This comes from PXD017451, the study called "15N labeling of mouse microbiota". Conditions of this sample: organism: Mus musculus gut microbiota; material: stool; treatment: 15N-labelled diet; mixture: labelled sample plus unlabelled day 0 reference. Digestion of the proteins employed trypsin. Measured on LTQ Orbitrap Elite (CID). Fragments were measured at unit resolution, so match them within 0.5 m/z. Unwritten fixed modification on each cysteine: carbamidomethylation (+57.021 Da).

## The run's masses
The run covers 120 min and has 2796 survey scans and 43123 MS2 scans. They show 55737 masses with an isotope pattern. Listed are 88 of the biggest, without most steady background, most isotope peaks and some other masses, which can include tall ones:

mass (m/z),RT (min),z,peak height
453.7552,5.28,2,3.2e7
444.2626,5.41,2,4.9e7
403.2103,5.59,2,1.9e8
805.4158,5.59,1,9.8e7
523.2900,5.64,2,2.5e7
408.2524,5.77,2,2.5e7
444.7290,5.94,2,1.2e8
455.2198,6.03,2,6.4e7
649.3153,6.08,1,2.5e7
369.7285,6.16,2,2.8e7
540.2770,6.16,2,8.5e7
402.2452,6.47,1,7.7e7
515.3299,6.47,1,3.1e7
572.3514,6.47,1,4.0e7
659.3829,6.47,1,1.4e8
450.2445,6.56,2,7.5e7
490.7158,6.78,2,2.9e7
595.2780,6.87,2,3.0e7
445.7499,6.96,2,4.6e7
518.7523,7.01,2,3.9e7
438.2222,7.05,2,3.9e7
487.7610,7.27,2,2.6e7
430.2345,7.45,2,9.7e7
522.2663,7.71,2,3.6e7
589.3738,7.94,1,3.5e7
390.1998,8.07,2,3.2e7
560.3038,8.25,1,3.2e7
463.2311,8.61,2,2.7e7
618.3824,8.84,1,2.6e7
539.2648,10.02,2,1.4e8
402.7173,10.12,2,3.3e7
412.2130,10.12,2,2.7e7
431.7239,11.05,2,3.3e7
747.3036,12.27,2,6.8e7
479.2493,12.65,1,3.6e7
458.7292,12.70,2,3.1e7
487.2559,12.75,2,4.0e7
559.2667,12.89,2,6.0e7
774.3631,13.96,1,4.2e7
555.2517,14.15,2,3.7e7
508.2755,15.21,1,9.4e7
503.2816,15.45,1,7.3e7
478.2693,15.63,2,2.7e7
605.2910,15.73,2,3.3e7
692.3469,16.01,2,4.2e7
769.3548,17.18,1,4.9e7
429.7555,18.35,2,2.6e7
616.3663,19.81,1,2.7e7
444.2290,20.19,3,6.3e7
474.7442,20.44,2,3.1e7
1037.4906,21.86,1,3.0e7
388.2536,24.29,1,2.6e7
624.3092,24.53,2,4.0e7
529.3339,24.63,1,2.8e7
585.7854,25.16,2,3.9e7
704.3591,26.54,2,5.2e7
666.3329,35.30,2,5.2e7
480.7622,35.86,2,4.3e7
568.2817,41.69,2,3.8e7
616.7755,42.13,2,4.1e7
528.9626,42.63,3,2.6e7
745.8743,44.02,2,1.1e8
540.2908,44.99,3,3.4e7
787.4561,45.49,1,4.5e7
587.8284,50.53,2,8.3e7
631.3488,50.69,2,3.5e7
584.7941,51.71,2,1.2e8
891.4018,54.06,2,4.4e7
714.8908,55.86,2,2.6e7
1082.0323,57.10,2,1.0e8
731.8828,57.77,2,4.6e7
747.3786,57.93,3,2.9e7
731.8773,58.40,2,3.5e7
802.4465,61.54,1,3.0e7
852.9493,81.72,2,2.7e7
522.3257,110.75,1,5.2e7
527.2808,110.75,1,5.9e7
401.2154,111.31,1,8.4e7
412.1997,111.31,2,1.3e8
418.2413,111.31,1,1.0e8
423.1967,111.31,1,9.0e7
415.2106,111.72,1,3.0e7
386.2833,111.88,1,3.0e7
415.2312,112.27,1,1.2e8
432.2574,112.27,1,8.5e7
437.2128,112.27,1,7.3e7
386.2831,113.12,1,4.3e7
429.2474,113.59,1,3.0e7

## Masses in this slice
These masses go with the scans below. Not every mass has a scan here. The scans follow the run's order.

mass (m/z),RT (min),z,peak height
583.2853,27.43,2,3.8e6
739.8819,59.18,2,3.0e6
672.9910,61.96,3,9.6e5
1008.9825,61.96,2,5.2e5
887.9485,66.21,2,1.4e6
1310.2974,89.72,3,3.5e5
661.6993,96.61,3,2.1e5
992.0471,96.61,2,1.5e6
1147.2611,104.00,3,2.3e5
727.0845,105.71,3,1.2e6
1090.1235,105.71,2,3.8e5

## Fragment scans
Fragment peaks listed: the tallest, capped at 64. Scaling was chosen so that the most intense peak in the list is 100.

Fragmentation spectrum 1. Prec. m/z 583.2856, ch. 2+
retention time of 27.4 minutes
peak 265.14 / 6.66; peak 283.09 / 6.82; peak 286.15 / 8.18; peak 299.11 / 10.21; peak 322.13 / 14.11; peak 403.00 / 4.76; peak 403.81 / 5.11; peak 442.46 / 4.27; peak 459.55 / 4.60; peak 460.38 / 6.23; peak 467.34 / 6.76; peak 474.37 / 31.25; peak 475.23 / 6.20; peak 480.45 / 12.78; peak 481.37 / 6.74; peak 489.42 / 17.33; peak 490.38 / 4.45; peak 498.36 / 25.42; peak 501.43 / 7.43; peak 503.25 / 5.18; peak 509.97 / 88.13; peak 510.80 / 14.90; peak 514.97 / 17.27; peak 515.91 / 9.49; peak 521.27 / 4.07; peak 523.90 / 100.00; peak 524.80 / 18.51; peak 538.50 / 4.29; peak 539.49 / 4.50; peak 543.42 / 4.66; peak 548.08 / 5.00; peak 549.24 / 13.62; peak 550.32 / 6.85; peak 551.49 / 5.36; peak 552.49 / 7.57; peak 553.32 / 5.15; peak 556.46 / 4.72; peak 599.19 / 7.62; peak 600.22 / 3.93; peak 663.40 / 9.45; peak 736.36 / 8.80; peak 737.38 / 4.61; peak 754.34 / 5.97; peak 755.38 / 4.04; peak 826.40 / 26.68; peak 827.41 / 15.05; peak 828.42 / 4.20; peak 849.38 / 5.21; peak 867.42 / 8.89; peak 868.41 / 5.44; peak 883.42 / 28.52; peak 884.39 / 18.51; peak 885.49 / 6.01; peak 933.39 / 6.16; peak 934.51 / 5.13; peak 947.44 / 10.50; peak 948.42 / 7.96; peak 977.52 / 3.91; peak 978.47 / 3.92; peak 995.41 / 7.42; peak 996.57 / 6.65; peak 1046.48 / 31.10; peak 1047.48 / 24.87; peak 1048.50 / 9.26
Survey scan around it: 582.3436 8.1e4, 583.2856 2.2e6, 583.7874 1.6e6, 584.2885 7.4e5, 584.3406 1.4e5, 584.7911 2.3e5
Ranking:
1) AVQLHGGYGYT (confidence 99%)
Annotation:
peak 265.14 / 6.66 <y2-H2O>; peak 283.09 / 6.82 <y2>; peak 286.15 / 8.18 <?>; peak 299.11 / 10.21 <b3>; peak 322.13 / 14.11 <y3-H2O>; peak 403.00 / 4.76 <?>; peak 403.81 / 5.11 <?>; peak 442.46 / 4.27 <?>; peak 459.55 / 4.60 <?>; peak 460.38 / 6.23 <?>; peak 467.34 / 6.76 <?>; peak 474.37 / 31.25 <?>; peak 475.23 / 6.20 <?>; peak 480.45 / 12.78 <?>; peak 481.37 / 6.74 <?>; peak 489.42 / 17.33 <y9-H2O^2>; peak 490.38 / 4.45 <?>; peak 498.36 / 25.42 <y9^2>; peak 501.43 / 7.43 <?>; peak 503.25 / 5.18 <y4>; peak 509.97 / 88.13 <?>; peak 510.80 / 14.90 <?>; peak 514.97 / 17.27 <?>; peak 515.91 / 9.49 <?>; peak 521.27 / 4.07 <a5>; peak 523.90 / 100.00 <b10^2>; peak 524.80 / 18.51 <?>; peak 538.50 / 4.29 <?>; peak 539.49 / 4.50 <?>; peak 543.42 / 4.66 <?>; peak 548.08 / 5.00 <?>; peak 549.24 / 13.62 <b5>; peak 550.32 / 6.85 <?>; peak 551.49 / 5.36 <?>; peak 552.49 / 7.57 <?>; peak 553.32 / 5.15 <?>; peak 556.46 / 4.72 <?>; peak 599.19 / 7.62 <y6-H2O>; peak 600.22 / 3.93 <y6-H2O 13C>; peak 663.40 / 9.45 <b7>; peak 736.36 / 8.80 <y7-H2O>; peak 737.38 / 4.61 <y7-H2O 13C>; peak 754.34 / 5.97 <y7>; peak 755.38 / 4.04 <?>; peak 826.40 / 26.68 <b8>; peak 827.41 / 15.05 <b8 13C>; peak 828.42 / 4.20 <?>; peak 849.38 / 5.21 <y8-H2O>; peak 867.42 / 8.89 <y8>; peak 868.41 / 5.44 <y8 13C>; peak 883.42 / 28.52 <b9>; peak 884.39 / 18.51 <b9 13C>; peak 885.49 / 6.01 <?>; peak 933.39 / 6.16 <?>; peak 934.51 / 5.13 <?>; peak 947.44 / 10.50 <?>; peak 948.42 / 7.96 <?>; peak 977.52 / 3.91 <y9-H2O>; peak 978.47 / 3.92 <y9-NH3>; peak 995.41 / 7.42 <y9>; peak 996.57 / 6.65 <?>; peak 1046.48 / 31.10 <b10>; peak 1047.48 / 24.87 <b10 13C>; peak 1048.50 / 9.26 <?>

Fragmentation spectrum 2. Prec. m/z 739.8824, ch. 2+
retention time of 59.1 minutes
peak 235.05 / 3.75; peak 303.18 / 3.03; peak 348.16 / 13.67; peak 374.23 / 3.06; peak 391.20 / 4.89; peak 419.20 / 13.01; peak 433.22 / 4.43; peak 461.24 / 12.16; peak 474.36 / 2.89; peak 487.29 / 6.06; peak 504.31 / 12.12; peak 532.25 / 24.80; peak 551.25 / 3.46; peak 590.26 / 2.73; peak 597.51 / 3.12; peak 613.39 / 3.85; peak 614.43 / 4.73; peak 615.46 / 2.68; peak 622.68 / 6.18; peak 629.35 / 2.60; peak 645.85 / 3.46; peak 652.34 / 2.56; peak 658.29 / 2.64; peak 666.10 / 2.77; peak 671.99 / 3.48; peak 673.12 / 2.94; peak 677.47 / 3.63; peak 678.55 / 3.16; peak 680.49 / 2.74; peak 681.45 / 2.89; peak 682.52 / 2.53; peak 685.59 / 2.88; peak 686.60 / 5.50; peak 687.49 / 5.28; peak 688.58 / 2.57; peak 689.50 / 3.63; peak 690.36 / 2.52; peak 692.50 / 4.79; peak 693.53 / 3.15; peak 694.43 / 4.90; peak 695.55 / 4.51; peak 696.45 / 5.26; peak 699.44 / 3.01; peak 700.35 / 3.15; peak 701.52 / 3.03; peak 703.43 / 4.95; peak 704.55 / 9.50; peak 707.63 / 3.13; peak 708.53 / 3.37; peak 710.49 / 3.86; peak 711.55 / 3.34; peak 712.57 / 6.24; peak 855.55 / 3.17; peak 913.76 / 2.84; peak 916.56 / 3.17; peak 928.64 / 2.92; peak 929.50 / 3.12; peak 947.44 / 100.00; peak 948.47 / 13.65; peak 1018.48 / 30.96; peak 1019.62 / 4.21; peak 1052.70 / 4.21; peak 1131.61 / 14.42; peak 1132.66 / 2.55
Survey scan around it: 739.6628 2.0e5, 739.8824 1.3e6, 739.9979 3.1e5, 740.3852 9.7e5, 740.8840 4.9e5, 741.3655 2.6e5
Ranking:
1) AYIIAPQ(deam)GLTDGMK (confidence 95%)
Annotation:
peak 235.05 / 3.75 <b2>; peak 303.18 / 3.03 <?>; peak 348.16 / 13.67 <b3>; peak 374.23 / 3.06 <?>; peak 391.20 / 4.89 <?>; peak 419.20 / 13.01 <?>; peak 433.22 / 4.43 <?>; peak 461.24 / 12.16 <b4>; peak 474.36 / 2.89 <?>; peak 487.29 / 6.06 <?>; peak 504.31 / 12.12 <a5>; peak 532.25 / 24.80 <b5>; peak 551.25 / 3.46 <y5>; peak 590.26 / 2.73 <?>; peak 597.51 / 3.12 <?>; peak 613.39 / 3.85 <?>; peak 614.43 / 4.73 <?>; peak 615.46 / 2.68 <?>; peak 622.68 / 6.18 <?>; peak 629.35 / 2.60 <b6>; peak 645.85 / 3.46 <?>; peak 652.34 / 2.56 <?>; peak 658.29 / 2.64 <?>; peak 666.10 / 2.77 <?>; peak 671.99 / 3.48 <?>; peak 673.12 / 2.94 <?>; peak 677.47 / 3.63 <?>; peak 678.55 / 3.16 <?>; peak 680.49 / 2.74 <?>; peak 681.45 / 2.89 <?>; peak 682.52 / 2.53 <?>; peak 685.59 / 2.88 <?>; peak 686.60 / 5.50 <?>; peak 687.49 / 5.28 <?>; peak 688.58 / 2.57 <?>; peak 689.50 / 3.63 <?>; peak 690.36 / 2.52 <?>; peak 692.50 / 4.79 <?>; peak 693.53 / 3.15 <?>; peak 694.43 / 4.90 <?>; peak 695.55 / 4.51 <?>; peak 696.45 / 5.26 <?>; peak 699.44 / 3.01 <?>; peak 700.35 / 3.15 <?>; peak 701.52 / 3.03 <?>; peak 703.43 / 4.95 <?>; peak 704.55 / 9.50 <y13^2>; peak 707.63 / 3.13 <?>; peak 708.53 / 3.37 <?>; peak 710.49 / 3.86 <?>; peak 711.55 / 3.34 <?>; peak 712.57 / 6.24 <?>; peak 855.55 / 3.17 <?>; peak 913.76 / 2.84 <?>; peak 916.56 / 3.17 <?>; peak 928.64 / 2.92 <b9>; peak 929.50 / 3.12 <y9-H2O>; peak 947.44 / 100.00 <y9>; peak 948.47 / 13.65 <y9 13C>; peak 1018.48 / 30.96 <y10>; peak 1019.62 / 4.21 <y10 13C>; peak 1052.70 / 4.21 <?>; peak 1131.61 / 14.42 <y11>; peak 1132.66 / 2.55 <y11 13C>

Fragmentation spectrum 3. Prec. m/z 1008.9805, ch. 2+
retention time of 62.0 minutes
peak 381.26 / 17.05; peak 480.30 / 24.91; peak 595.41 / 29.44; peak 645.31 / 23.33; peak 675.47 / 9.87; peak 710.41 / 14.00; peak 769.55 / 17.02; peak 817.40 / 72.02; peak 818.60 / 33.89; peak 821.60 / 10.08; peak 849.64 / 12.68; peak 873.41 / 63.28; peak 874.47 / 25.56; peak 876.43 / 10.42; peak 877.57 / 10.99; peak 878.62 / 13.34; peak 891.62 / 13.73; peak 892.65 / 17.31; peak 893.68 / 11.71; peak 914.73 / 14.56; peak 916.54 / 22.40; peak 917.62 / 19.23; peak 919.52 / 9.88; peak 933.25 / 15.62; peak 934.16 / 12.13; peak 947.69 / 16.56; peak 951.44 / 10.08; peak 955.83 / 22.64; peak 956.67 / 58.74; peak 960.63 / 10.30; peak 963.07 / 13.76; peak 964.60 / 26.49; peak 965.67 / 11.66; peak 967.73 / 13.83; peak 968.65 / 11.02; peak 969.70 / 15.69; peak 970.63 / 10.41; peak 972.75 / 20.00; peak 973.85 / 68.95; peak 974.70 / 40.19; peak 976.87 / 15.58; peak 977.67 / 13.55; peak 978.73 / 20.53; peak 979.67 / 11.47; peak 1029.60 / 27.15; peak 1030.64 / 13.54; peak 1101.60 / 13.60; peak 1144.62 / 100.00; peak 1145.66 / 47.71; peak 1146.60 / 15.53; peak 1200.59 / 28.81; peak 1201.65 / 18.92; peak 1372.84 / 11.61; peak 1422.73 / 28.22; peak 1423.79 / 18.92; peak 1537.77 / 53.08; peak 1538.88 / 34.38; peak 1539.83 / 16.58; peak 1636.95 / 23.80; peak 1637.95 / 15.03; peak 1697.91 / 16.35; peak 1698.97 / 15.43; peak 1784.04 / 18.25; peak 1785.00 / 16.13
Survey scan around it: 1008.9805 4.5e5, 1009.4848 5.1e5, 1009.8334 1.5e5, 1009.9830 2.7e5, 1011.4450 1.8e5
Ranking:
1) YRPVEGDVLDYDDVYAK (confidence 99%)
Annotation:
peak 381.26 / 17.05 <y3>; peak 480.30 / 24.91 <y4>; peak 595.41 / 29.44 <y5>; peak 645.31 / 23.33 <b5>; peak 675.47 / 9.87 <?>; peak 710.41 / 14.00 <y6>; peak 769.55 / 17.02 <b13^2>; peak 817.40 / 72.02 <b7>; peak 818.60 / 33.89 <?>; peak 821.60 / 10.08 <?>; peak 849.64 / 12.68 <y15^2>; peak 873.41 / 63.28 <y7>; peak 874.47 / 25.56 <y7 13C>; peak 876.43 / 10.42 <?>; peak 877.57 / 10.99 <?>; peak 878.62 / 13.34 <?>; peak 891.62 / 13.73 <?>; peak 892.65 / 17.31 <?>; peak 893.68 / 11.71 <?>; peak 914.73 / 14.56 <?>; peak 916.54 / 22.40 <b8>; peak 917.62 / 19.23 <?>; peak 919.52 / 9.88 <?>; peak 933.25 / 15.62 <?>; peak 934.16 / 12.13 <?>; peak 947.69 / 16.56 <?>; peak 951.44 / 10.08 <?>; peak 955.83 / 22.64 <?>; peak 956.67 / 58.74 <?>; peak 960.63 / 10.30 <?>; peak 963.07 / 13.76 <?>; peak 964.60 / 26.49 <?>; peak 965.67 / 11.66 <?>; peak 967.73 / 13.83 <?>; peak 968.65 / 11.02 <?>; peak 969.70 / 15.69 <?>; peak 970.63 / 10.41 <?>; peak 972.75 / 20.00 <?>; peak 973.85 / 68.95 <?>; peak 974.70 / 40.19 <?>; peak 976.87 / 15.58 <?>; peak 977.67 / 13.55 <?>; peak 978.73 / 20.53 <?>; peak 979.67 / 11.47 <?>; peak 1029.60 / 27.15 <b9>; peak 1030.64 / 13.54 <b9 13C>; peak 1101.60 / 13.60 <y9>; peak 1144.62 / 100.00 <b10>; peak 1145.66 / 47.71 <b10 13C>; peak 1146.60 / 15.53 <?>; peak 1200.59 / 28.81 <y10>; peak 1201.65 / 18.92 <y10 13C>; peak 1372.84 / 11.61 <?>; peak 1422.73 / 28.22 <b12>; peak 1423.79 / 18.92 <b12 13C>; peak 1537.77 / 53.08 <b13>; peak 1538.88 / 34.38 <b13 13C>; peak 1539.83 / 16.58 <?>; peak 1636.95 / 23.80 <b14>; peak 1637.95 / 15.03 <b14 13C>; peak 1697.91 / 16.35 <y15>; peak 1698.97 / 15.43 <y15 13C>; peak 1784.04 / 18.25 <?>; peak 1785.00 / 16.13 <?>

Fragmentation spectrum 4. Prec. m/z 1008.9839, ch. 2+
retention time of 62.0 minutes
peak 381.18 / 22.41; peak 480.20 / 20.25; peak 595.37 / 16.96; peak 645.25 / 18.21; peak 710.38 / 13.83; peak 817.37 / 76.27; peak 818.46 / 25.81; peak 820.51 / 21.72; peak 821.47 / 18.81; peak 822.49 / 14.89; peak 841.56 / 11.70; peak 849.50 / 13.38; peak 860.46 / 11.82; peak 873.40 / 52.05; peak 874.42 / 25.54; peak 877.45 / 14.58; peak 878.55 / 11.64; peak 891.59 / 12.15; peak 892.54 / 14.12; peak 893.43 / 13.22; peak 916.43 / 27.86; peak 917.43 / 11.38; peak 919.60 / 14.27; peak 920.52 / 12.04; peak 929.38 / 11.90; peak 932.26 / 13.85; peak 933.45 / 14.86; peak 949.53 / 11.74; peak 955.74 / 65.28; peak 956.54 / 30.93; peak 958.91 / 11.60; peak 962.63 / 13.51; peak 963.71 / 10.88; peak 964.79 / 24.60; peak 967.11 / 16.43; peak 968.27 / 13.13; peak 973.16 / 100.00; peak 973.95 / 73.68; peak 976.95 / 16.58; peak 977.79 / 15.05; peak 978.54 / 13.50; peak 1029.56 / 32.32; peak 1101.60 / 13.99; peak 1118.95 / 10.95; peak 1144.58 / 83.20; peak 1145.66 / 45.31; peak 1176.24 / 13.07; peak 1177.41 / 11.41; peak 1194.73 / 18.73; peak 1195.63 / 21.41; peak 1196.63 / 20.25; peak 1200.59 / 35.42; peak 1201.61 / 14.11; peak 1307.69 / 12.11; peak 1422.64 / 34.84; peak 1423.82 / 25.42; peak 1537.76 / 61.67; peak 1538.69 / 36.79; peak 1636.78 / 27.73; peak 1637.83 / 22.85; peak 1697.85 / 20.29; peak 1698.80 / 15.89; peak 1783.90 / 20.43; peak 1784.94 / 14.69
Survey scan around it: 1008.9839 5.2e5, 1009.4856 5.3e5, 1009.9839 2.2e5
Same precursor as scan 3 and at about the same time. The peaks in common include that scan's y4, y5, y6, y7, y9, y10, y15 and y15^2.
Ranking:
1) YRPVEGDVLDYDDVYAK (confidence 99%)
Annotation:
peak 381.18 / 22.41 <y3>; peak 480.20 / 20.25 <y4>; peak 595.37 / 16.96 <y5>; peak 645.25 / 18.21 <b5>; peak 710.38 / 13.83 <y6>; peak 817.37 / 76.27 <b7>; peak 818.46 / 25.81 <b7 13C>; peak 820.51 / 21.72 <?>; peak 821.47 / 18.81 <?>; peak 822.49 / 14.89 <?>; peak 841.56 / 11.70 <?>; peak 849.50 / 13.38 <y15^2>; peak 860.46 / 11.82 <?>; peak 873.40 / 52.05 <y7>; peak 874.42 / 25.54 <y7 13C>; peak 877.45 / 14.58 <?>; peak 878.55 / 11.64 <?>; peak 891.59 / 12.15 <?>; peak 892.54 / 14.12 <?>; peak 893.43 / 13.22 <?>; peak 916.43 / 27.86 <b8>; peak 917.43 / 11.38 <b8 13C>; peak 919.60 / 14.27 <?>; peak 920.52 / 12.04 <?>; peak 929.38 / 11.90 <?>; peak 932.26 / 13.85 <?>; peak 933.45 / 14.86 <?>; peak 949.53 / 11.74 <?>; peak 955.74 / 65.28 <?>; peak 956.54 / 30.93 <?>; peak 958.91 / 11.60 <?>; peak 962.63 / 13.51 <?>; peak 963.71 / 10.88 <?>; peak 964.79 / 24.60 <?>; peak 967.11 / 16.43 <?>; peak 968.27 / 13.13 <?>; peak 973.16 / 100.00 <?>; peak 973.95 / 73.68 <?>; peak 976.95 / 16.58 <?>; peak 977.79 / 15.05 <?>; peak 978.54 / 13.50 <?>; peak 1029.56 / 32.32 <b9>; peak 1101.60 / 13.99 <y9>; peak 1118.95 / 10.95 <?>; peak 1144.58 / 83.20 <b10>; peak 1145.66 / 45.31 <b10 13C>; peak 1176.24 / 13.07 <?>; peak 1177.41 / 11.41 <?>; peak 1194.73 / 18.73 <?>; peak 1195.63 / 21.41 <?>; peak 1196.63 / 20.25 <?>; peak 1200.59 / 35.42 <y10>; peak 1201.61 / 14.11 <y10 13C>; peak 1307.69 / 12.11 <b11>; peak 1422.64 / 34.84 <b12>; peak 1423.82 / 25.42 <b12 13C>; peak 1537.76 / 61.67 <b13>; peak 1538.69 / 36.79 <b13 13C>; peak 1636.78 / 27.73 <b14>; peak 1637.83 / 22.85 <b14 13C>; peak 1697.85 / 20.29 <y15>; peak 1698.80 / 15.89 <y15 13C>; peak 1783.90 / 20.43 <?>; peak 1784.94 / 14.69 <?>

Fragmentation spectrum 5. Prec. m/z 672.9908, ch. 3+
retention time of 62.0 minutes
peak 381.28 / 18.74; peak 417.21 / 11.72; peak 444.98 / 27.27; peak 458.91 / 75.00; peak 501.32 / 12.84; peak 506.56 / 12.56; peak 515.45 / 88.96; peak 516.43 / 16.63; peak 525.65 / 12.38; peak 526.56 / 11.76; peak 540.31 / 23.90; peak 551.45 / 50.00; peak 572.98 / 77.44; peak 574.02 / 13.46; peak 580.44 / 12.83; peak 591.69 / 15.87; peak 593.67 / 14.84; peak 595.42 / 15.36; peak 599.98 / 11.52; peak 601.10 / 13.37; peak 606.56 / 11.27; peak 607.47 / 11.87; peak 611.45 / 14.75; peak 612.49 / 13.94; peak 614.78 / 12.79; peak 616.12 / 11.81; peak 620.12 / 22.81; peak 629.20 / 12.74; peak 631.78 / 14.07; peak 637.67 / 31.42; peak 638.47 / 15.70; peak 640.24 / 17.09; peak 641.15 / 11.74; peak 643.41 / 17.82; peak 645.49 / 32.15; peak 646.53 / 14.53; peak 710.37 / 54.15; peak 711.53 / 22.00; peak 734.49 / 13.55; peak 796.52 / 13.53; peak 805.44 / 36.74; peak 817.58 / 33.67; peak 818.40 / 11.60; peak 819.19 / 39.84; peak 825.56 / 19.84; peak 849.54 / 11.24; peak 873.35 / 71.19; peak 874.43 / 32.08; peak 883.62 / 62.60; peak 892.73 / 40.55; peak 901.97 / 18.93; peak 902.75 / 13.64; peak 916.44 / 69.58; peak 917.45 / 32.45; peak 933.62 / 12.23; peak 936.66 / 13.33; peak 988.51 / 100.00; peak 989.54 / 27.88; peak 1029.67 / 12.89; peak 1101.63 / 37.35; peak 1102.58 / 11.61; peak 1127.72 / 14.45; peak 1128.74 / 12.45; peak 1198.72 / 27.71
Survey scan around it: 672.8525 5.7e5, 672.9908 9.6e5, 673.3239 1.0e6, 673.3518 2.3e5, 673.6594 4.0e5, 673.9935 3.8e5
Same neutral mass as scan 4, in a different charge state and at about the same time. Recurring here: scan 4's b8, b9, y3, y5, y6, y7, y9 and y15^2.
Ranking:
1) YRPVEGDVLDYDDVYAK (confidence 99%)
Annotation:
peak 381.28 / 18.74 <y3>; peak 417.21 / 11.72 <b3>; peak 444.98 / 27.27 <?>; peak 458.91 / 75.00 <b8^2>; peak 501.32 / 12.84 <?>; peak 506.56 / 12.56 <b9-H2O^2>; peak 515.45 / 88.96 <b9^2>; peak 516.43 / 16.63 <?>; peak 525.65 / 12.38 <?>; peak 526.56 / 11.76 <?>; peak 540.31 / 23.90 <?>; peak 551.45 / 50.00 <y9^2>; peak 572.98 / 77.44 <b10^2>; peak 574.02 / 13.46 <?>; peak 580.44 / 12.83 <?>; peak 591.69 / 15.87 <?>; peak 593.67 / 14.84 <?>; peak 595.42 / 15.36 <y5>; peak 599.98 / 11.52 <?>; peak 601.10 / 13.37 <y10^2>; peak 606.56 / 11.27 <?>; peak 607.47 / 11.87 <?>; peak 611.45 / 14.75 <?>; peak 612.49 / 13.94 <?>; peak 614.78 / 12.79 <?>; peak 616.12 / 11.81 <?>; peak 620.12 / 22.81 <?>; peak 629.20 / 12.74 <?>; peak 631.78 / 14.07 <?>; peak 637.67 / 31.42 <?>; peak 638.47 / 15.70 <?>; peak 640.24 / 17.09 <?>; peak 641.15 / 11.74 <?>; peak 643.41 / 17.82 <?>; peak 645.49 / 32.15 <b5>; peak 646.53 / 14.53 <b5 13C>; peak 710.37 / 54.15 <y6>; peak 711.53 / 22.00 <y6 13C>; peak 734.49 / 13.55 <?>; peak 796.52 / 13.53 <?>; peak 805.44 / 36.74 <?>; peak 817.58 / 33.67 <b7>; peak 818.40 / 11.60 <b7 13C>; peak 819.19 / 39.84 <b14^2>; peak 825.56 / 19.84 <?>; peak 849.54 / 11.24 <y15^2>; peak 873.35 / 71.19 <y7>; peak 874.43 / 32.08 <y7 13C>; peak 883.62 / 62.60 <?>; peak 892.73 / 40.55 <?>; peak 901.97 / 18.93 <?>; peak 902.75 / 13.64 <?>; peak 916.44 / 69.58 <b8>; peak 917.45 / 32.45 <b8 13C>; peak 933.62 / 12.23 <?>; peak 936.66 / 13.33 <?>; peak 988.51 / 100.00 <y8>; peak 989.54 / 27.88 <y8 13C>; peak 1029.67 / 12.89 <b9>; peak 1101.63 / 37.35 <y9>; peak 1102.58 / 11.61 <y9 13C>; peak 1127.72 / 14.45 <?>; peak 1128.74 / 12.45 <?>; peak 1198.72 / 27.71 <?>

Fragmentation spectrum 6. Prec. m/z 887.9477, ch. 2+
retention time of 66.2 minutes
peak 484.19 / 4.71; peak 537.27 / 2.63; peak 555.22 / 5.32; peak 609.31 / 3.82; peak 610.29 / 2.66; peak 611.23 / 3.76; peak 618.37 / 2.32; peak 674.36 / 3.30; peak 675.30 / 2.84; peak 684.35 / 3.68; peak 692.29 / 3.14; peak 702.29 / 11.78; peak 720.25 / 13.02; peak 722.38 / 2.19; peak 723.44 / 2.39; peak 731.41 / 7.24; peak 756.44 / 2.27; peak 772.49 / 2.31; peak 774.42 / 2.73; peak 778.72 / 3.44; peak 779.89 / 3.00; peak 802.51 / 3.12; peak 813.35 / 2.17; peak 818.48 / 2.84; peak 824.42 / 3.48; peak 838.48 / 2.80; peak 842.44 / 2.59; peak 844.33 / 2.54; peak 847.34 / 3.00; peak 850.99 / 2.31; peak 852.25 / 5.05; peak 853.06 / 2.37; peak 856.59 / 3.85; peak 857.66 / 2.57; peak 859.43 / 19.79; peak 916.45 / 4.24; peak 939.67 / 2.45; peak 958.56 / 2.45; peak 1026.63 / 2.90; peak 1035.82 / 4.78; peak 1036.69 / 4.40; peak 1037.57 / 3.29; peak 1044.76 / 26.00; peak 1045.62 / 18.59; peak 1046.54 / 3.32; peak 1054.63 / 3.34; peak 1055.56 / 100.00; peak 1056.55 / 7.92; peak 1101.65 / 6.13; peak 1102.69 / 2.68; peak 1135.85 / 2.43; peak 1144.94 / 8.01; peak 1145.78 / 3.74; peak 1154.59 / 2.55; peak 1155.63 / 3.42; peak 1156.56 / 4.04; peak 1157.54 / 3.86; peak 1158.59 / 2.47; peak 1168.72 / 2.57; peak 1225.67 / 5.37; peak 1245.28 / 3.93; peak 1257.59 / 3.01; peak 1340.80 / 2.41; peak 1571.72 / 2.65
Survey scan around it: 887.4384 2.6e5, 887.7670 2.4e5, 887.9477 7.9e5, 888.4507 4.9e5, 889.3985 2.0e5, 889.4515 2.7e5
Ranking:
1) AFSEDGLPVGAGLEDLGK (confidence 99%)
Annotation:
peak 484.19 / 4.71 <?>; peak 537.27 / 2.63 <?>; peak 555.22 / 5.32 <?>; peak 609.31 / 3.82 <?>; peak 610.29 / 2.66 <?>; peak 611.23 / 3.76 <?>; peak 618.37 / 2.32 <?>; peak 674.36 / 3.30 <y6>; peak 675.30 / 2.84 <?>; peak 684.35 / 3.68 <?>; peak 692.29 / 3.14 <a7>; peak 702.29 / 11.78 <b7-H2O>; peak 720.25 / 13.02 <b7>; peak 722.38 / 2.19 <?>; peak 723.44 / 2.39 <?>; peak 731.41 / 7.24 <y7>; peak 756.44 / 2.27 <?>; peak 772.49 / 2.31 <?>; peak 774.42 / 2.73 <?>; peak 778.72 / 3.44 <?>; peak 779.89 / 3.00 <?>; peak 802.51 / 3.12 <y8>; peak 813.35 / 2.17 <?>; peak 818.48 / 2.84 <?>; peak 824.42 / 3.48 <?>; peak 838.48 / 2.80 <?>; peak 842.44 / 2.59 <y9-NH3>; peak 844.33 / 2.54 <?>; peak 847.34 / 3.00 <?>; peak 850.99 / 2.31 <?>; peak 852.25 / 5.05 <?>; peak 853.06 / 2.37 <?>; peak 856.59 / 3.85 <?>; peak 857.66 / 2.57 <?>; peak 859.43 / 19.79 <y9>; peak 916.45 / 4.24 <b9>; peak 939.67 / 2.45 <?>; peak 958.56 / 2.45 <y10>; peak 1026.63 / 2.90 <?>; peak 1035.82 / 4.78 <?>; peak 1036.69 / 4.40 <?>; peak 1037.57 / 3.29 <?>; peak 1044.76 / 26.00 <?>; peak 1045.62 / 18.59 <?>; peak 1046.54 / 3.32 <?>; peak 1054.63 / 3.34 <?>; peak 1055.56 / 100.00 <y11>; peak 1056.55 / 7.92 <y11 13C>; peak 1101.65 / 6.13 <b12>; peak 1102.69 / 2.68 <b12 13C>; peak 1135.85 / 2.43 <?>; peak 1144.94 / 8.01 <?>; peak 1145.78 / 3.74 <?>; peak 1154.59 / 2.55 <?>; peak 1155.63 / 3.42 <?>; peak 1156.56 / 4.04 <?>; peak 1157.54 / 3.86 <?>; peak 1158.59 / 2.47 <?>; peak 1168.72 / 2.57 <y12>; peak 1225.67 / 5.37 <y13>; peak 1245.28 / 3.93 <?>; peak 1257.59 / 3.01 <?>; peak 1340.80 / 2.41 <y14>; peak 1571.72 / 2.65 <b16>

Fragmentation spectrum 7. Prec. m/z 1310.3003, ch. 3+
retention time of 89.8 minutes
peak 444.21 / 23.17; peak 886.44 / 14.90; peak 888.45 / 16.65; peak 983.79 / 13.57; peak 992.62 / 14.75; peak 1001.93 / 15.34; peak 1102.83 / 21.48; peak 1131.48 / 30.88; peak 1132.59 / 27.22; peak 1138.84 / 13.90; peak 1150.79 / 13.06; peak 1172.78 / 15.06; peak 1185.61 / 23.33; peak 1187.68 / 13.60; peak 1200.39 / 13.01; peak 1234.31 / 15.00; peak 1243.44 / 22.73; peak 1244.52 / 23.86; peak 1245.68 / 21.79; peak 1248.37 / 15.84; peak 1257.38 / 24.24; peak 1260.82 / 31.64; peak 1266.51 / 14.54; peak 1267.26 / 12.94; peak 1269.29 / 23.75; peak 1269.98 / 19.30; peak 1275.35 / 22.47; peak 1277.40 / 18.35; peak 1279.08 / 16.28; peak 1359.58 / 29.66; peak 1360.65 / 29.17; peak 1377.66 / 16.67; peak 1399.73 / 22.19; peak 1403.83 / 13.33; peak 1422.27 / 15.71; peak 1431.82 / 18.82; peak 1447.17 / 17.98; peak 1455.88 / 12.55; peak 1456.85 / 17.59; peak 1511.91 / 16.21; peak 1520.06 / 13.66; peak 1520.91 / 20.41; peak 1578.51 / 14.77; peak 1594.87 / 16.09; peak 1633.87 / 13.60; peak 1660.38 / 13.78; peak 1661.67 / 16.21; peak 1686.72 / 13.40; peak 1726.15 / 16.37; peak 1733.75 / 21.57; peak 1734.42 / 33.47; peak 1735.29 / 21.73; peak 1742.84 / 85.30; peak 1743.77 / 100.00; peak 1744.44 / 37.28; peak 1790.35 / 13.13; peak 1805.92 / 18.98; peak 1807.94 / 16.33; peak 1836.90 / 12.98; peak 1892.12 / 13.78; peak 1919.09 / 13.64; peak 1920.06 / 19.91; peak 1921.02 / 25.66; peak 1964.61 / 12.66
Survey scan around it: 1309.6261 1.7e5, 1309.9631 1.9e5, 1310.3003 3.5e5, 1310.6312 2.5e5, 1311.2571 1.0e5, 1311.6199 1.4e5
Ranking: no reliable match

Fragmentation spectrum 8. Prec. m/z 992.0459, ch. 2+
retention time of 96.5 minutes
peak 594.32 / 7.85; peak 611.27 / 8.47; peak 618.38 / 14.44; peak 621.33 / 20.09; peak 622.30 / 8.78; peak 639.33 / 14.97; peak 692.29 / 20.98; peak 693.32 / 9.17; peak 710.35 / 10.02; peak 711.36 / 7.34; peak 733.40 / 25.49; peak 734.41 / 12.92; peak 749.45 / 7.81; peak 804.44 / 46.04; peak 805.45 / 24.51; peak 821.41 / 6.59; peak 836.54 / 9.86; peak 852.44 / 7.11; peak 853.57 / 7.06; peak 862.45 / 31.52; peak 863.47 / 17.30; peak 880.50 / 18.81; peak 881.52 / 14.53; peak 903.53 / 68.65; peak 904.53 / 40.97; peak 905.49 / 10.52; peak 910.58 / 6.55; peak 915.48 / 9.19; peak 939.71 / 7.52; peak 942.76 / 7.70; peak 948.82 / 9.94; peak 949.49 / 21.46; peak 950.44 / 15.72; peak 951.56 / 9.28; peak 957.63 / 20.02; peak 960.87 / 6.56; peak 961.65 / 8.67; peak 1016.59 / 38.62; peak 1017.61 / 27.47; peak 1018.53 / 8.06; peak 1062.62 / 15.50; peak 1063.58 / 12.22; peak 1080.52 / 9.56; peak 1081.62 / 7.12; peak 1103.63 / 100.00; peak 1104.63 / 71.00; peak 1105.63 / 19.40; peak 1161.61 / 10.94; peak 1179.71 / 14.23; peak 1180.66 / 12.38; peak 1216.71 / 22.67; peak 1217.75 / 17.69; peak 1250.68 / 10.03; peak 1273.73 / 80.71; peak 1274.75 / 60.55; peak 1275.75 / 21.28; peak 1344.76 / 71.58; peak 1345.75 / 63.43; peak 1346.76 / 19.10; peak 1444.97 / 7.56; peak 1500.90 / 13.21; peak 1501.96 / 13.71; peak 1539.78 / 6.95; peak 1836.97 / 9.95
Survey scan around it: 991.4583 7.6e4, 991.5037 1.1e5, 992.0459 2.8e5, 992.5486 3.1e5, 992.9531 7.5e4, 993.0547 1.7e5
Ranking:
1) YFATGVAGLSIVADSLSAIK (confidence 99%)
Annotation:
peak 594.32 / 7.85 <?>; peak 611.27 / 8.47 <a6>; peak 618.38 / 14.44 <y6>; peak 621.33 / 20.09 <b6-H2O>; peak 622.30 / 8.78 <b6-H2O 13C>; peak 639.33 / 14.97 <b6>; peak 692.29 / 20.98 <b7-H2O>; peak 693.32 / 9.17 <b7-H2O 13C>; peak 710.35 / 10.02 <b7>; peak 711.36 / 7.34 <?>; peak 733.40 / 25.49 <y7>; peak 734.41 / 12.92 <y7 13C>; peak 749.45 / 7.81 <b8-H2O>; peak 804.44 / 46.04 <y8>; peak 805.45 / 24.51 <y8 13C>; peak 821.41 / 6.59 <?>; peak 836.54 / 9.86 <?>; peak 852.44 / 7.11 <a9>; peak 853.57 / 7.06 <?>; peak 862.45 / 31.52 <b9-H2O>; peak 863.47 / 17.30 <b9-H2O 13C>; peak 880.50 / 18.81 <b9>; peak 881.52 / 14.53 <?>; peak 903.53 / 68.65 <y9>; peak 904.53 / 40.97 <y9 13C>; peak 905.49 / 10.52 <?>; peak 910.58 / 6.55 <y19^2>; peak 915.48 / 9.19 <?>; peak 939.71 / 7.52 <?>; peak 942.76 / 7.70 <?>; peak 948.82 / 9.94 <?>; peak 949.49 / 21.46 <b10-H2O>; peak 950.44 / 15.72 <b10-H2O 13C>; peak 951.56 / 9.28 <?>; peak 957.63 / 20.02 <?>; peak 960.87 / 6.56 <?>; peak 961.65 / 8.67 <?>; peak 1016.59 / 38.62 <y10>; peak 1017.61 / 27.47 <y10 13C>; peak 1018.53 / 8.06 <?>; peak 1062.62 / 15.50 <b11-H2O>; peak 1063.58 / 12.22 <b11-H2O 13C>; peak 1080.52 / 9.56 <b11>; peak 1081.62 / 7.12 <b11 13C>; peak 1103.63 / 100.00 <y11>; peak 1104.63 / 71.00 <y11 13C>; peak 1105.63 / 19.40 <?>; peak 1161.61 / 10.94 <b12-H2O>; peak 1179.71 / 14.23 <b12>; peak 1180.66 / 12.38 <b12 13C>; peak 1216.71 / 22.67 <y12>; peak 1217.75 / 17.69 <y12 13C>; peak 1250.68 / 10.03 <b13>; peak 1273.73 / 80.71 <y13>; peak 1274.75 / 60.55 <y13 13C>; peak 1275.75 / 21.28 <?>; peak 1344.76 / 71.58 <y14>; peak 1345.75 / 63.43 <y14 13C>; peak 1346.76 / 19.10 <?>; peak 1444.97 / 7.56 <?>; peak 1500.90 / 13.21 <y16>; peak 1501.96 / 13.71 <y16 13C>; peak 1539.78 / 6.95 <?>; peak 1836.97 / 9.95 <b19>

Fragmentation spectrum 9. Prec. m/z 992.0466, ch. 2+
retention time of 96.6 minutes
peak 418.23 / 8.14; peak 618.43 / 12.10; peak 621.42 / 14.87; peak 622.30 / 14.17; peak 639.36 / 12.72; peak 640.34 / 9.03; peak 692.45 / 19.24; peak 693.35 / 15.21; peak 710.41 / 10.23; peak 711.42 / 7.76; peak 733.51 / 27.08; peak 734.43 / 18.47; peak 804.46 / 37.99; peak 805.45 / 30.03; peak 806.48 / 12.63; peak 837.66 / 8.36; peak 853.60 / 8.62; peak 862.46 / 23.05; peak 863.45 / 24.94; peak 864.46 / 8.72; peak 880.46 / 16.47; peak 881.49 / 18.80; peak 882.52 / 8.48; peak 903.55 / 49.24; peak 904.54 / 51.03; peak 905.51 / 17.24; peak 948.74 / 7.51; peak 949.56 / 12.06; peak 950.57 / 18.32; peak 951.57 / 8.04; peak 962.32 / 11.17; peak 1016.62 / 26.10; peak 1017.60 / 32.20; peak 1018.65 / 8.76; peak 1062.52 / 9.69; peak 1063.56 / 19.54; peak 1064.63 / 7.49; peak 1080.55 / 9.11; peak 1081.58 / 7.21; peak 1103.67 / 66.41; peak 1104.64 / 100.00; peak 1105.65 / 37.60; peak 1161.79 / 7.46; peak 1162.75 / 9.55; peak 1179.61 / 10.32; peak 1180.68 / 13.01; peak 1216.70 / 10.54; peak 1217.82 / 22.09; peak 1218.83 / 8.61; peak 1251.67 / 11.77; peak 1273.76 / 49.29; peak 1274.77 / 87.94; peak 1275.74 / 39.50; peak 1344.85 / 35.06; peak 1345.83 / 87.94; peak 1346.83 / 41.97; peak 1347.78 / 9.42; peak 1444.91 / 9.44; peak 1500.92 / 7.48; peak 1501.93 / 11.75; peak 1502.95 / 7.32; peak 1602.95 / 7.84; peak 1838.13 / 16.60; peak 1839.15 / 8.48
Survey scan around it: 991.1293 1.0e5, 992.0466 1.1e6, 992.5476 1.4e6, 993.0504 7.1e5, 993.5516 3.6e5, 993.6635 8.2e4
The same precursor as scan 8 and at about the same time. Shared peaks include scan 8's y8, y9, y10, y11, y12, y13, y14 and y16.
Ranking:
1) YFATGVAGLSIVADSLSAIK (confidence 99%)
Annotation:
peak 418.23 / 8.14 <y4>; peak 618.43 / 12.10 <y6>; peak 621.42 / 14.87 <b6-H2O>; peak 622.30 / 14.17 <?>; peak 639.36 / 12.72 <b6>; peak 640.34 / 9.03 <?>; peak 692.45 / 19.24 <b7-H2O>; peak 693.35 / 15.21 <?>; peak 710.41 / 10.23 <b7>; peak 711.42 / 7.76 <?>; peak 733.51 / 27.08 <y7>; peak 734.43 / 18.47 <?>; peak 804.46 / 37.99 <y8>; peak 805.45 / 30.03 <?>; peak 806.48 / 12.63 <?>; peak 837.66 / 8.36 <?>; peak 853.60 / 8.62 <?>; peak 862.46 / 23.05 <b9-H2O>; peak 863.45 / 24.94 <b9-NH3>; peak 864.46 / 8.72 <b9-NH3 13C>; peak 880.46 / 16.47 <b9>; peak 881.49 / 18.80 <?>; peak 882.52 / 8.48 <?>; peak 903.55 / 49.24 <y9>; peak 904.54 / 51.03 <?>; peak 905.51 / 17.24 <?>; peak 948.74 / 7.51 <?>; peak 949.56 / 12.06 <b10-H2O>; peak 950.57 / 18.32 <?>; peak 951.57 / 8.04 <?>; peak 962.32 / 11.17 <?>; peak 1016.62 / 26.10 <y10>; peak 1017.60 / 32.20 <?>; peak 1018.65 / 8.76 <?>; peak 1062.52 / 9.69 <b11-H2O>; peak 1063.56 / 19.54 <?>; peak 1064.63 / 7.49 <?>; peak 1080.55 / 9.11 <b11>; peak 1081.58 / 7.21 <b11 13C>; peak 1103.67 / 66.41 <y11>; peak 1104.64 / 100.00 <?>; peak 1105.65 / 37.60 <?>; peak 1161.79 / 7.46 <b12-H2O>; peak 1162.75 / 9.55 <?>; peak 1179.61 / 10.32 <b12>; peak 1180.68 / 13.01 <?>; peak 1216.70 / 10.54 <y12>; peak 1217.82 / 22.09 <?>; peak 1218.83 / 8.61 <?>; peak 1251.67 / 11.77 <?>; peak 1273.76 / 49.29 <y13>; peak 1274.77 / 87.94 <?>; peak 1275.74 / 39.50 <?>; peak 1344.85 / 35.06 <y14>; peak 1345.83 / 87.94 <?>; peak 1346.83 / 41.97 <?>; peak 1347.78 / 9.42 <?>; peak 1444.91 / 9.44 <?>; peak 1500.92 / 7.48 <y16>; peak 1501.93 / 11.75 <?>; peak 1502.95 / 7.32 <?>; peak 1602.95 / 7.84 <?>; peak 1838.13 / 16.60 <?>; peak 1839.15 / 8.48 <?>

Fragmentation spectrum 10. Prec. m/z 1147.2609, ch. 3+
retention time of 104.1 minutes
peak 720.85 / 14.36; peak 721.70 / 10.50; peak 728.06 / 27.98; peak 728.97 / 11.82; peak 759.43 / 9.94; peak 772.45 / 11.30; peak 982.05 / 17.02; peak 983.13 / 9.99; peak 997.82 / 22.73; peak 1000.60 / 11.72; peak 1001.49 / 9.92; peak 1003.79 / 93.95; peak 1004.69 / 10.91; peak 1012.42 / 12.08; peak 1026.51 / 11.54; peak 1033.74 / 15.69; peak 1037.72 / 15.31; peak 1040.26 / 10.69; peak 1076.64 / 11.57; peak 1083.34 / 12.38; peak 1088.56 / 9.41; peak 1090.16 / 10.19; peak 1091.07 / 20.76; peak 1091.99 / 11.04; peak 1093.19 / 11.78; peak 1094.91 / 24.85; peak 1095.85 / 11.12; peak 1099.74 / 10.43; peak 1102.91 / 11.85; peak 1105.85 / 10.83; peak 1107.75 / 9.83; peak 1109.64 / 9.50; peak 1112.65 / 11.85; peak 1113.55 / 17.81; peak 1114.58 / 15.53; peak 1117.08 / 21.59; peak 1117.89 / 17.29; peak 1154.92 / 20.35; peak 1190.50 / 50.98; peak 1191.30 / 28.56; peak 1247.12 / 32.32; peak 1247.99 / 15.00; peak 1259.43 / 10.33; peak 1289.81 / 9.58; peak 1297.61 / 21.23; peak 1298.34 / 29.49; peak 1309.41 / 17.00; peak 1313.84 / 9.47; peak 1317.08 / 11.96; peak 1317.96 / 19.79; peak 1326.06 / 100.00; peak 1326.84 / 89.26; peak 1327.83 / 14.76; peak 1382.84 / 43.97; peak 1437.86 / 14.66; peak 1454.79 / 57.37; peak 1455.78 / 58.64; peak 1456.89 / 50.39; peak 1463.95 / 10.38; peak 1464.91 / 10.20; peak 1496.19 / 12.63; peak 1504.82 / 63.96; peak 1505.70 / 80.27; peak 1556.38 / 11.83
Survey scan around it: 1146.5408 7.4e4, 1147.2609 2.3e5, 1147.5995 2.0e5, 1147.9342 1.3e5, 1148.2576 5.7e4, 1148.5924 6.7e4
Ranking:
1) TNDTPM(ox)IGTLAGAN(deam)SLLNALPEEVIQHTFNLK (confidence 55%)
2) TNDTPM(ox)IGTLAGANSLLN(deam)ALPEEVIQHTFNLK (confidence 25%)
The peaks do not settle the modification site.
Annotation for the leading candidate:
peak 720.85 / 14.36 <?>; peak 721.70 / 10.50 <?>; peak 728.06 / 27.98 <y12^2 or y19^3>; peak 728.97 / 11.82 <?>; peak 759.43 / 9.94 <y6>; peak 772.45 / 11.30 <?>; peak 982.05 / 17.02 <?>; peak 983.13 / 9.99 <?>; peak 997.82 / 22.73 <?>; peak 1000.60 / 11.72 <y8>; peak 1001.49 / 9.92 <?>; peak 1003.79 / 93.95 <y28^3>; peak 1004.69 / 10.91 <?>; peak 1012.42 / 12.08 <?>; peak 1026.51 / 11.54 <?>; peak 1033.74 / 15.69 <y18^2>; peak 1037.72 / 15.31 <?>; peak 1040.26 / 10.69 <?>; peak 1076.64 / 11.57 <?>; peak 1083.34 / 12.38 <?>; peak 1088.56 / 9.41 <?>; peak 1090.16 / 10.19 <?>; peak 1091.07 / 20.76 <y19^2>; peak 1091.99 / 11.04 <?>; peak 1093.19 / 11.78 <?>; peak 1094.91 / 24.85 <?>; peak 1095.85 / 11.12 <?>; peak 1099.74 / 10.43 <y9>; peak 1102.91 / 11.85 <?>; peak 1105.85 / 10.83 <?>; peak 1107.75 / 9.83 <?>; peak 1109.64 / 9.50 <?>; peak 1112.65 / 11.85 <?>; peak 1113.55 / 17.81 <b11-H2O or y31^3>; peak 1114.58 / 15.53 <?>; peak 1117.08 / 21.59 <?>; peak 1117.89 / 17.29 <?>; peak 1154.92 / 20.35 <?>; peak 1190.50 / 50.98 <y22^2>; peak 1191.30 / 28.56 <?>; peak 1247.12 / 32.32 <y23^2>; peak 1247.99 / 15.00 <?>; peak 1259.43 / 10.33 <b13>; peak 1289.81 / 9.58 <?>; peak 1297.61 / 21.23 <y24^2>; peak 1298.34 / 29.49 <?>; peak 1309.41 / 17.00 <?>; peak 1313.84 / 9.47 <?>; peak 1317.08 / 11.96 <?>; peak 1317.96 / 19.79 <?>; peak 1326.06 / 100.00 <y25^2>; peak 1326.84 / 89.26 <?>; peak 1327.83 / 14.76 <?>; peak 1382.84 / 43.97 <y26^2>; peak 1437.86 / 14.66 <?>; peak 1454.79 / 57.37 <y12>; peak 1455.78 / 58.64 <?>; peak 1456.89 / 50.39 <?>; peak 1463.95 / 10.38 <?>; peak 1464.91 / 10.20 <?>; peak 1496.19 / 12.63 <?>; peak 1504.82 / 63.96 <y28^2>; peak 1505.70 / 80.27 <?>; peak 1556.38 / 11.83 <?>

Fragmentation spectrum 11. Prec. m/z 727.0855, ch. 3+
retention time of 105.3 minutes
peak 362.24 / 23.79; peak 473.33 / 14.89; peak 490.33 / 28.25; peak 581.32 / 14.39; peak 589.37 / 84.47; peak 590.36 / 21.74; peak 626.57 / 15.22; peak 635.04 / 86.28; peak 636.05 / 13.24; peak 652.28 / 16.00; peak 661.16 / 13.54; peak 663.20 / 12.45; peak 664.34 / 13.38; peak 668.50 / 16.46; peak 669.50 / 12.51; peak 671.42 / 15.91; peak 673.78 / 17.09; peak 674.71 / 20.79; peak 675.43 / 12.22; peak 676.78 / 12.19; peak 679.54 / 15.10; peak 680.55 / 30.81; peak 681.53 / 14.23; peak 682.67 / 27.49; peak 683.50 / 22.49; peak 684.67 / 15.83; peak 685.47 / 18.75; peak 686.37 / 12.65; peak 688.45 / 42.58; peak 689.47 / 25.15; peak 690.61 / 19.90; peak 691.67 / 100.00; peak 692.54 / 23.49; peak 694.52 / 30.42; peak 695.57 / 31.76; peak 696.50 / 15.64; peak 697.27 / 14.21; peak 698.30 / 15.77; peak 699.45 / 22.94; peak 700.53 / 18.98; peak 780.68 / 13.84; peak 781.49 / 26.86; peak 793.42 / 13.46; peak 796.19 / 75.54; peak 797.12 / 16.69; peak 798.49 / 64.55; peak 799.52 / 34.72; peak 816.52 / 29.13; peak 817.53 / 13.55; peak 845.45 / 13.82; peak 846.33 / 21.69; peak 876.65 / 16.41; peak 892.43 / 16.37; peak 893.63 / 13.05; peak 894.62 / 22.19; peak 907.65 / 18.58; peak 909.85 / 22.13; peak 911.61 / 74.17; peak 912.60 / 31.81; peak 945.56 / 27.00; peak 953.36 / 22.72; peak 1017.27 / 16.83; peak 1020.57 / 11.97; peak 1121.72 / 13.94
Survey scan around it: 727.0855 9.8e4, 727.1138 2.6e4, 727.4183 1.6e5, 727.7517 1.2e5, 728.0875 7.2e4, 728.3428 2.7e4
Ranking:
1) ISNIQEILPLLEQVVQSGAK (confidence 99%)
Annotation:
peak 362.24 / 23.79 <y4>; peak 473.33 / 14.89 <y5-NH3 or y9^2>; peak 490.33 / 28.25 <y5>; peak 581.32 / 14.39 <?>; peak 589.37 / 84.47 <y6>; peak 590.36 / 21.74 <y6 13C>; peak 626.57 / 15.22 <?>; peak 635.04 / 86.28 <y12^2>; peak 636.05 / 13.24 <?>; peak 652.28 / 16.00 <?>; peak 661.16 / 13.54 <?>; peak 663.20 / 12.45 <?>; peak 664.34 / 13.38 <?>; peak 668.50 / 16.46 <?>; peak 669.50 / 12.51 <?>; peak 671.42 / 15.91 <y7-NH3>; peak 673.78 / 17.09 <?>; peak 674.71 / 20.79 <?>; peak 675.43 / 12.22 <?>; peak 676.78 / 12.19 <?>; peak 679.54 / 15.10 <?>; peak 680.55 / 30.81 <?>; peak 681.53 / 14.23 <?>; peak 682.67 / 27.49 <b12^2 or y13-H2O^2>; peak 683.50 / 22.49 <?>; peak 684.67 / 15.83 <?>; peak 685.47 / 18.75 <b6>; peak 686.37 / 12.65 <?>; peak 688.45 / 42.58 <y7>; peak 689.47 / 25.15 <y7 13C>; peak 690.61 / 19.90 <?>; peak 691.67 / 100.00 <y13^2>; peak 692.54 / 23.49 <?>; peak 694.52 / 30.42 <?>; peak 695.57 / 31.76 <?>; peak 696.50 / 15.64 <?>; peak 697.27 / 14.21 <?>; peak 698.30 / 15.77 <?>; peak 699.45 / 22.94 <?>; peak 700.53 / 18.98 <?>; peak 780.68 / 13.84 <?>; peak 781.49 / 26.86 <b7-NH3>; peak 793.42 / 13.46 <?>; peak 796.19 / 75.54 <b14^2>; peak 797.12 / 16.69 <?>; peak 798.49 / 64.55 <b7>; peak 799.52 / 34.72 <b7 13C>; peak 816.52 / 29.13 <y8>; peak 817.53 / 13.55 <y8 13C>; peak 845.45 / 13.82 <?>; peak 846.33 / 21.69 <?>; peak 876.65 / 16.41 <y16^2>; peak 892.43 / 16.37 <?>; peak 893.63 / 13.05 <?>; peak 894.62 / 22.19 <?>; peak 907.65 / 18.58 <?>; peak 909.85 / 22.13 <b16^2>; peak 911.61 / 74.17 <b8>; peak 912.60 / 31.81 <b8 13C>; peak 945.56 / 27.00 <y9>; peak 953.36 / 22.72 <b17^2>; peak 1017.27 / 16.83 <b19^2>; peak 1020.57 / 11.97 <?>; peak 1121.72 / 13.94 <b10>

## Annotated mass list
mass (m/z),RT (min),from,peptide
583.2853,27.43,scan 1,AVQLHGGYGYT
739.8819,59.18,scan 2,AYIIAPQ(deam)GLTDGMK
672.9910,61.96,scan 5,YRPVEGDVLDYDDVYAK
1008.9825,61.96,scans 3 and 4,YRPVEGDVLDYDDVYAK
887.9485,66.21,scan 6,AFSEDGLPVGAGLEDLGK
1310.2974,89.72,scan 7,unlabelled
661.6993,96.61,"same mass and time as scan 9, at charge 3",YFATGVAGLSIVADSLSAIK
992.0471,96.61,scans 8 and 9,YFATGVAGLSIVADSLSAIK
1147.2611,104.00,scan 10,TNDTPM(ox)IGTLAGAN(deam)SLLNALPEEVIQHTFNLK (uncertain)
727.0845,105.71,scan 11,ISNIQEILPLLEQVVQSGAK
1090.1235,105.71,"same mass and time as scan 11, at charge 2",ISNIQEILPLLEQVVQSGAK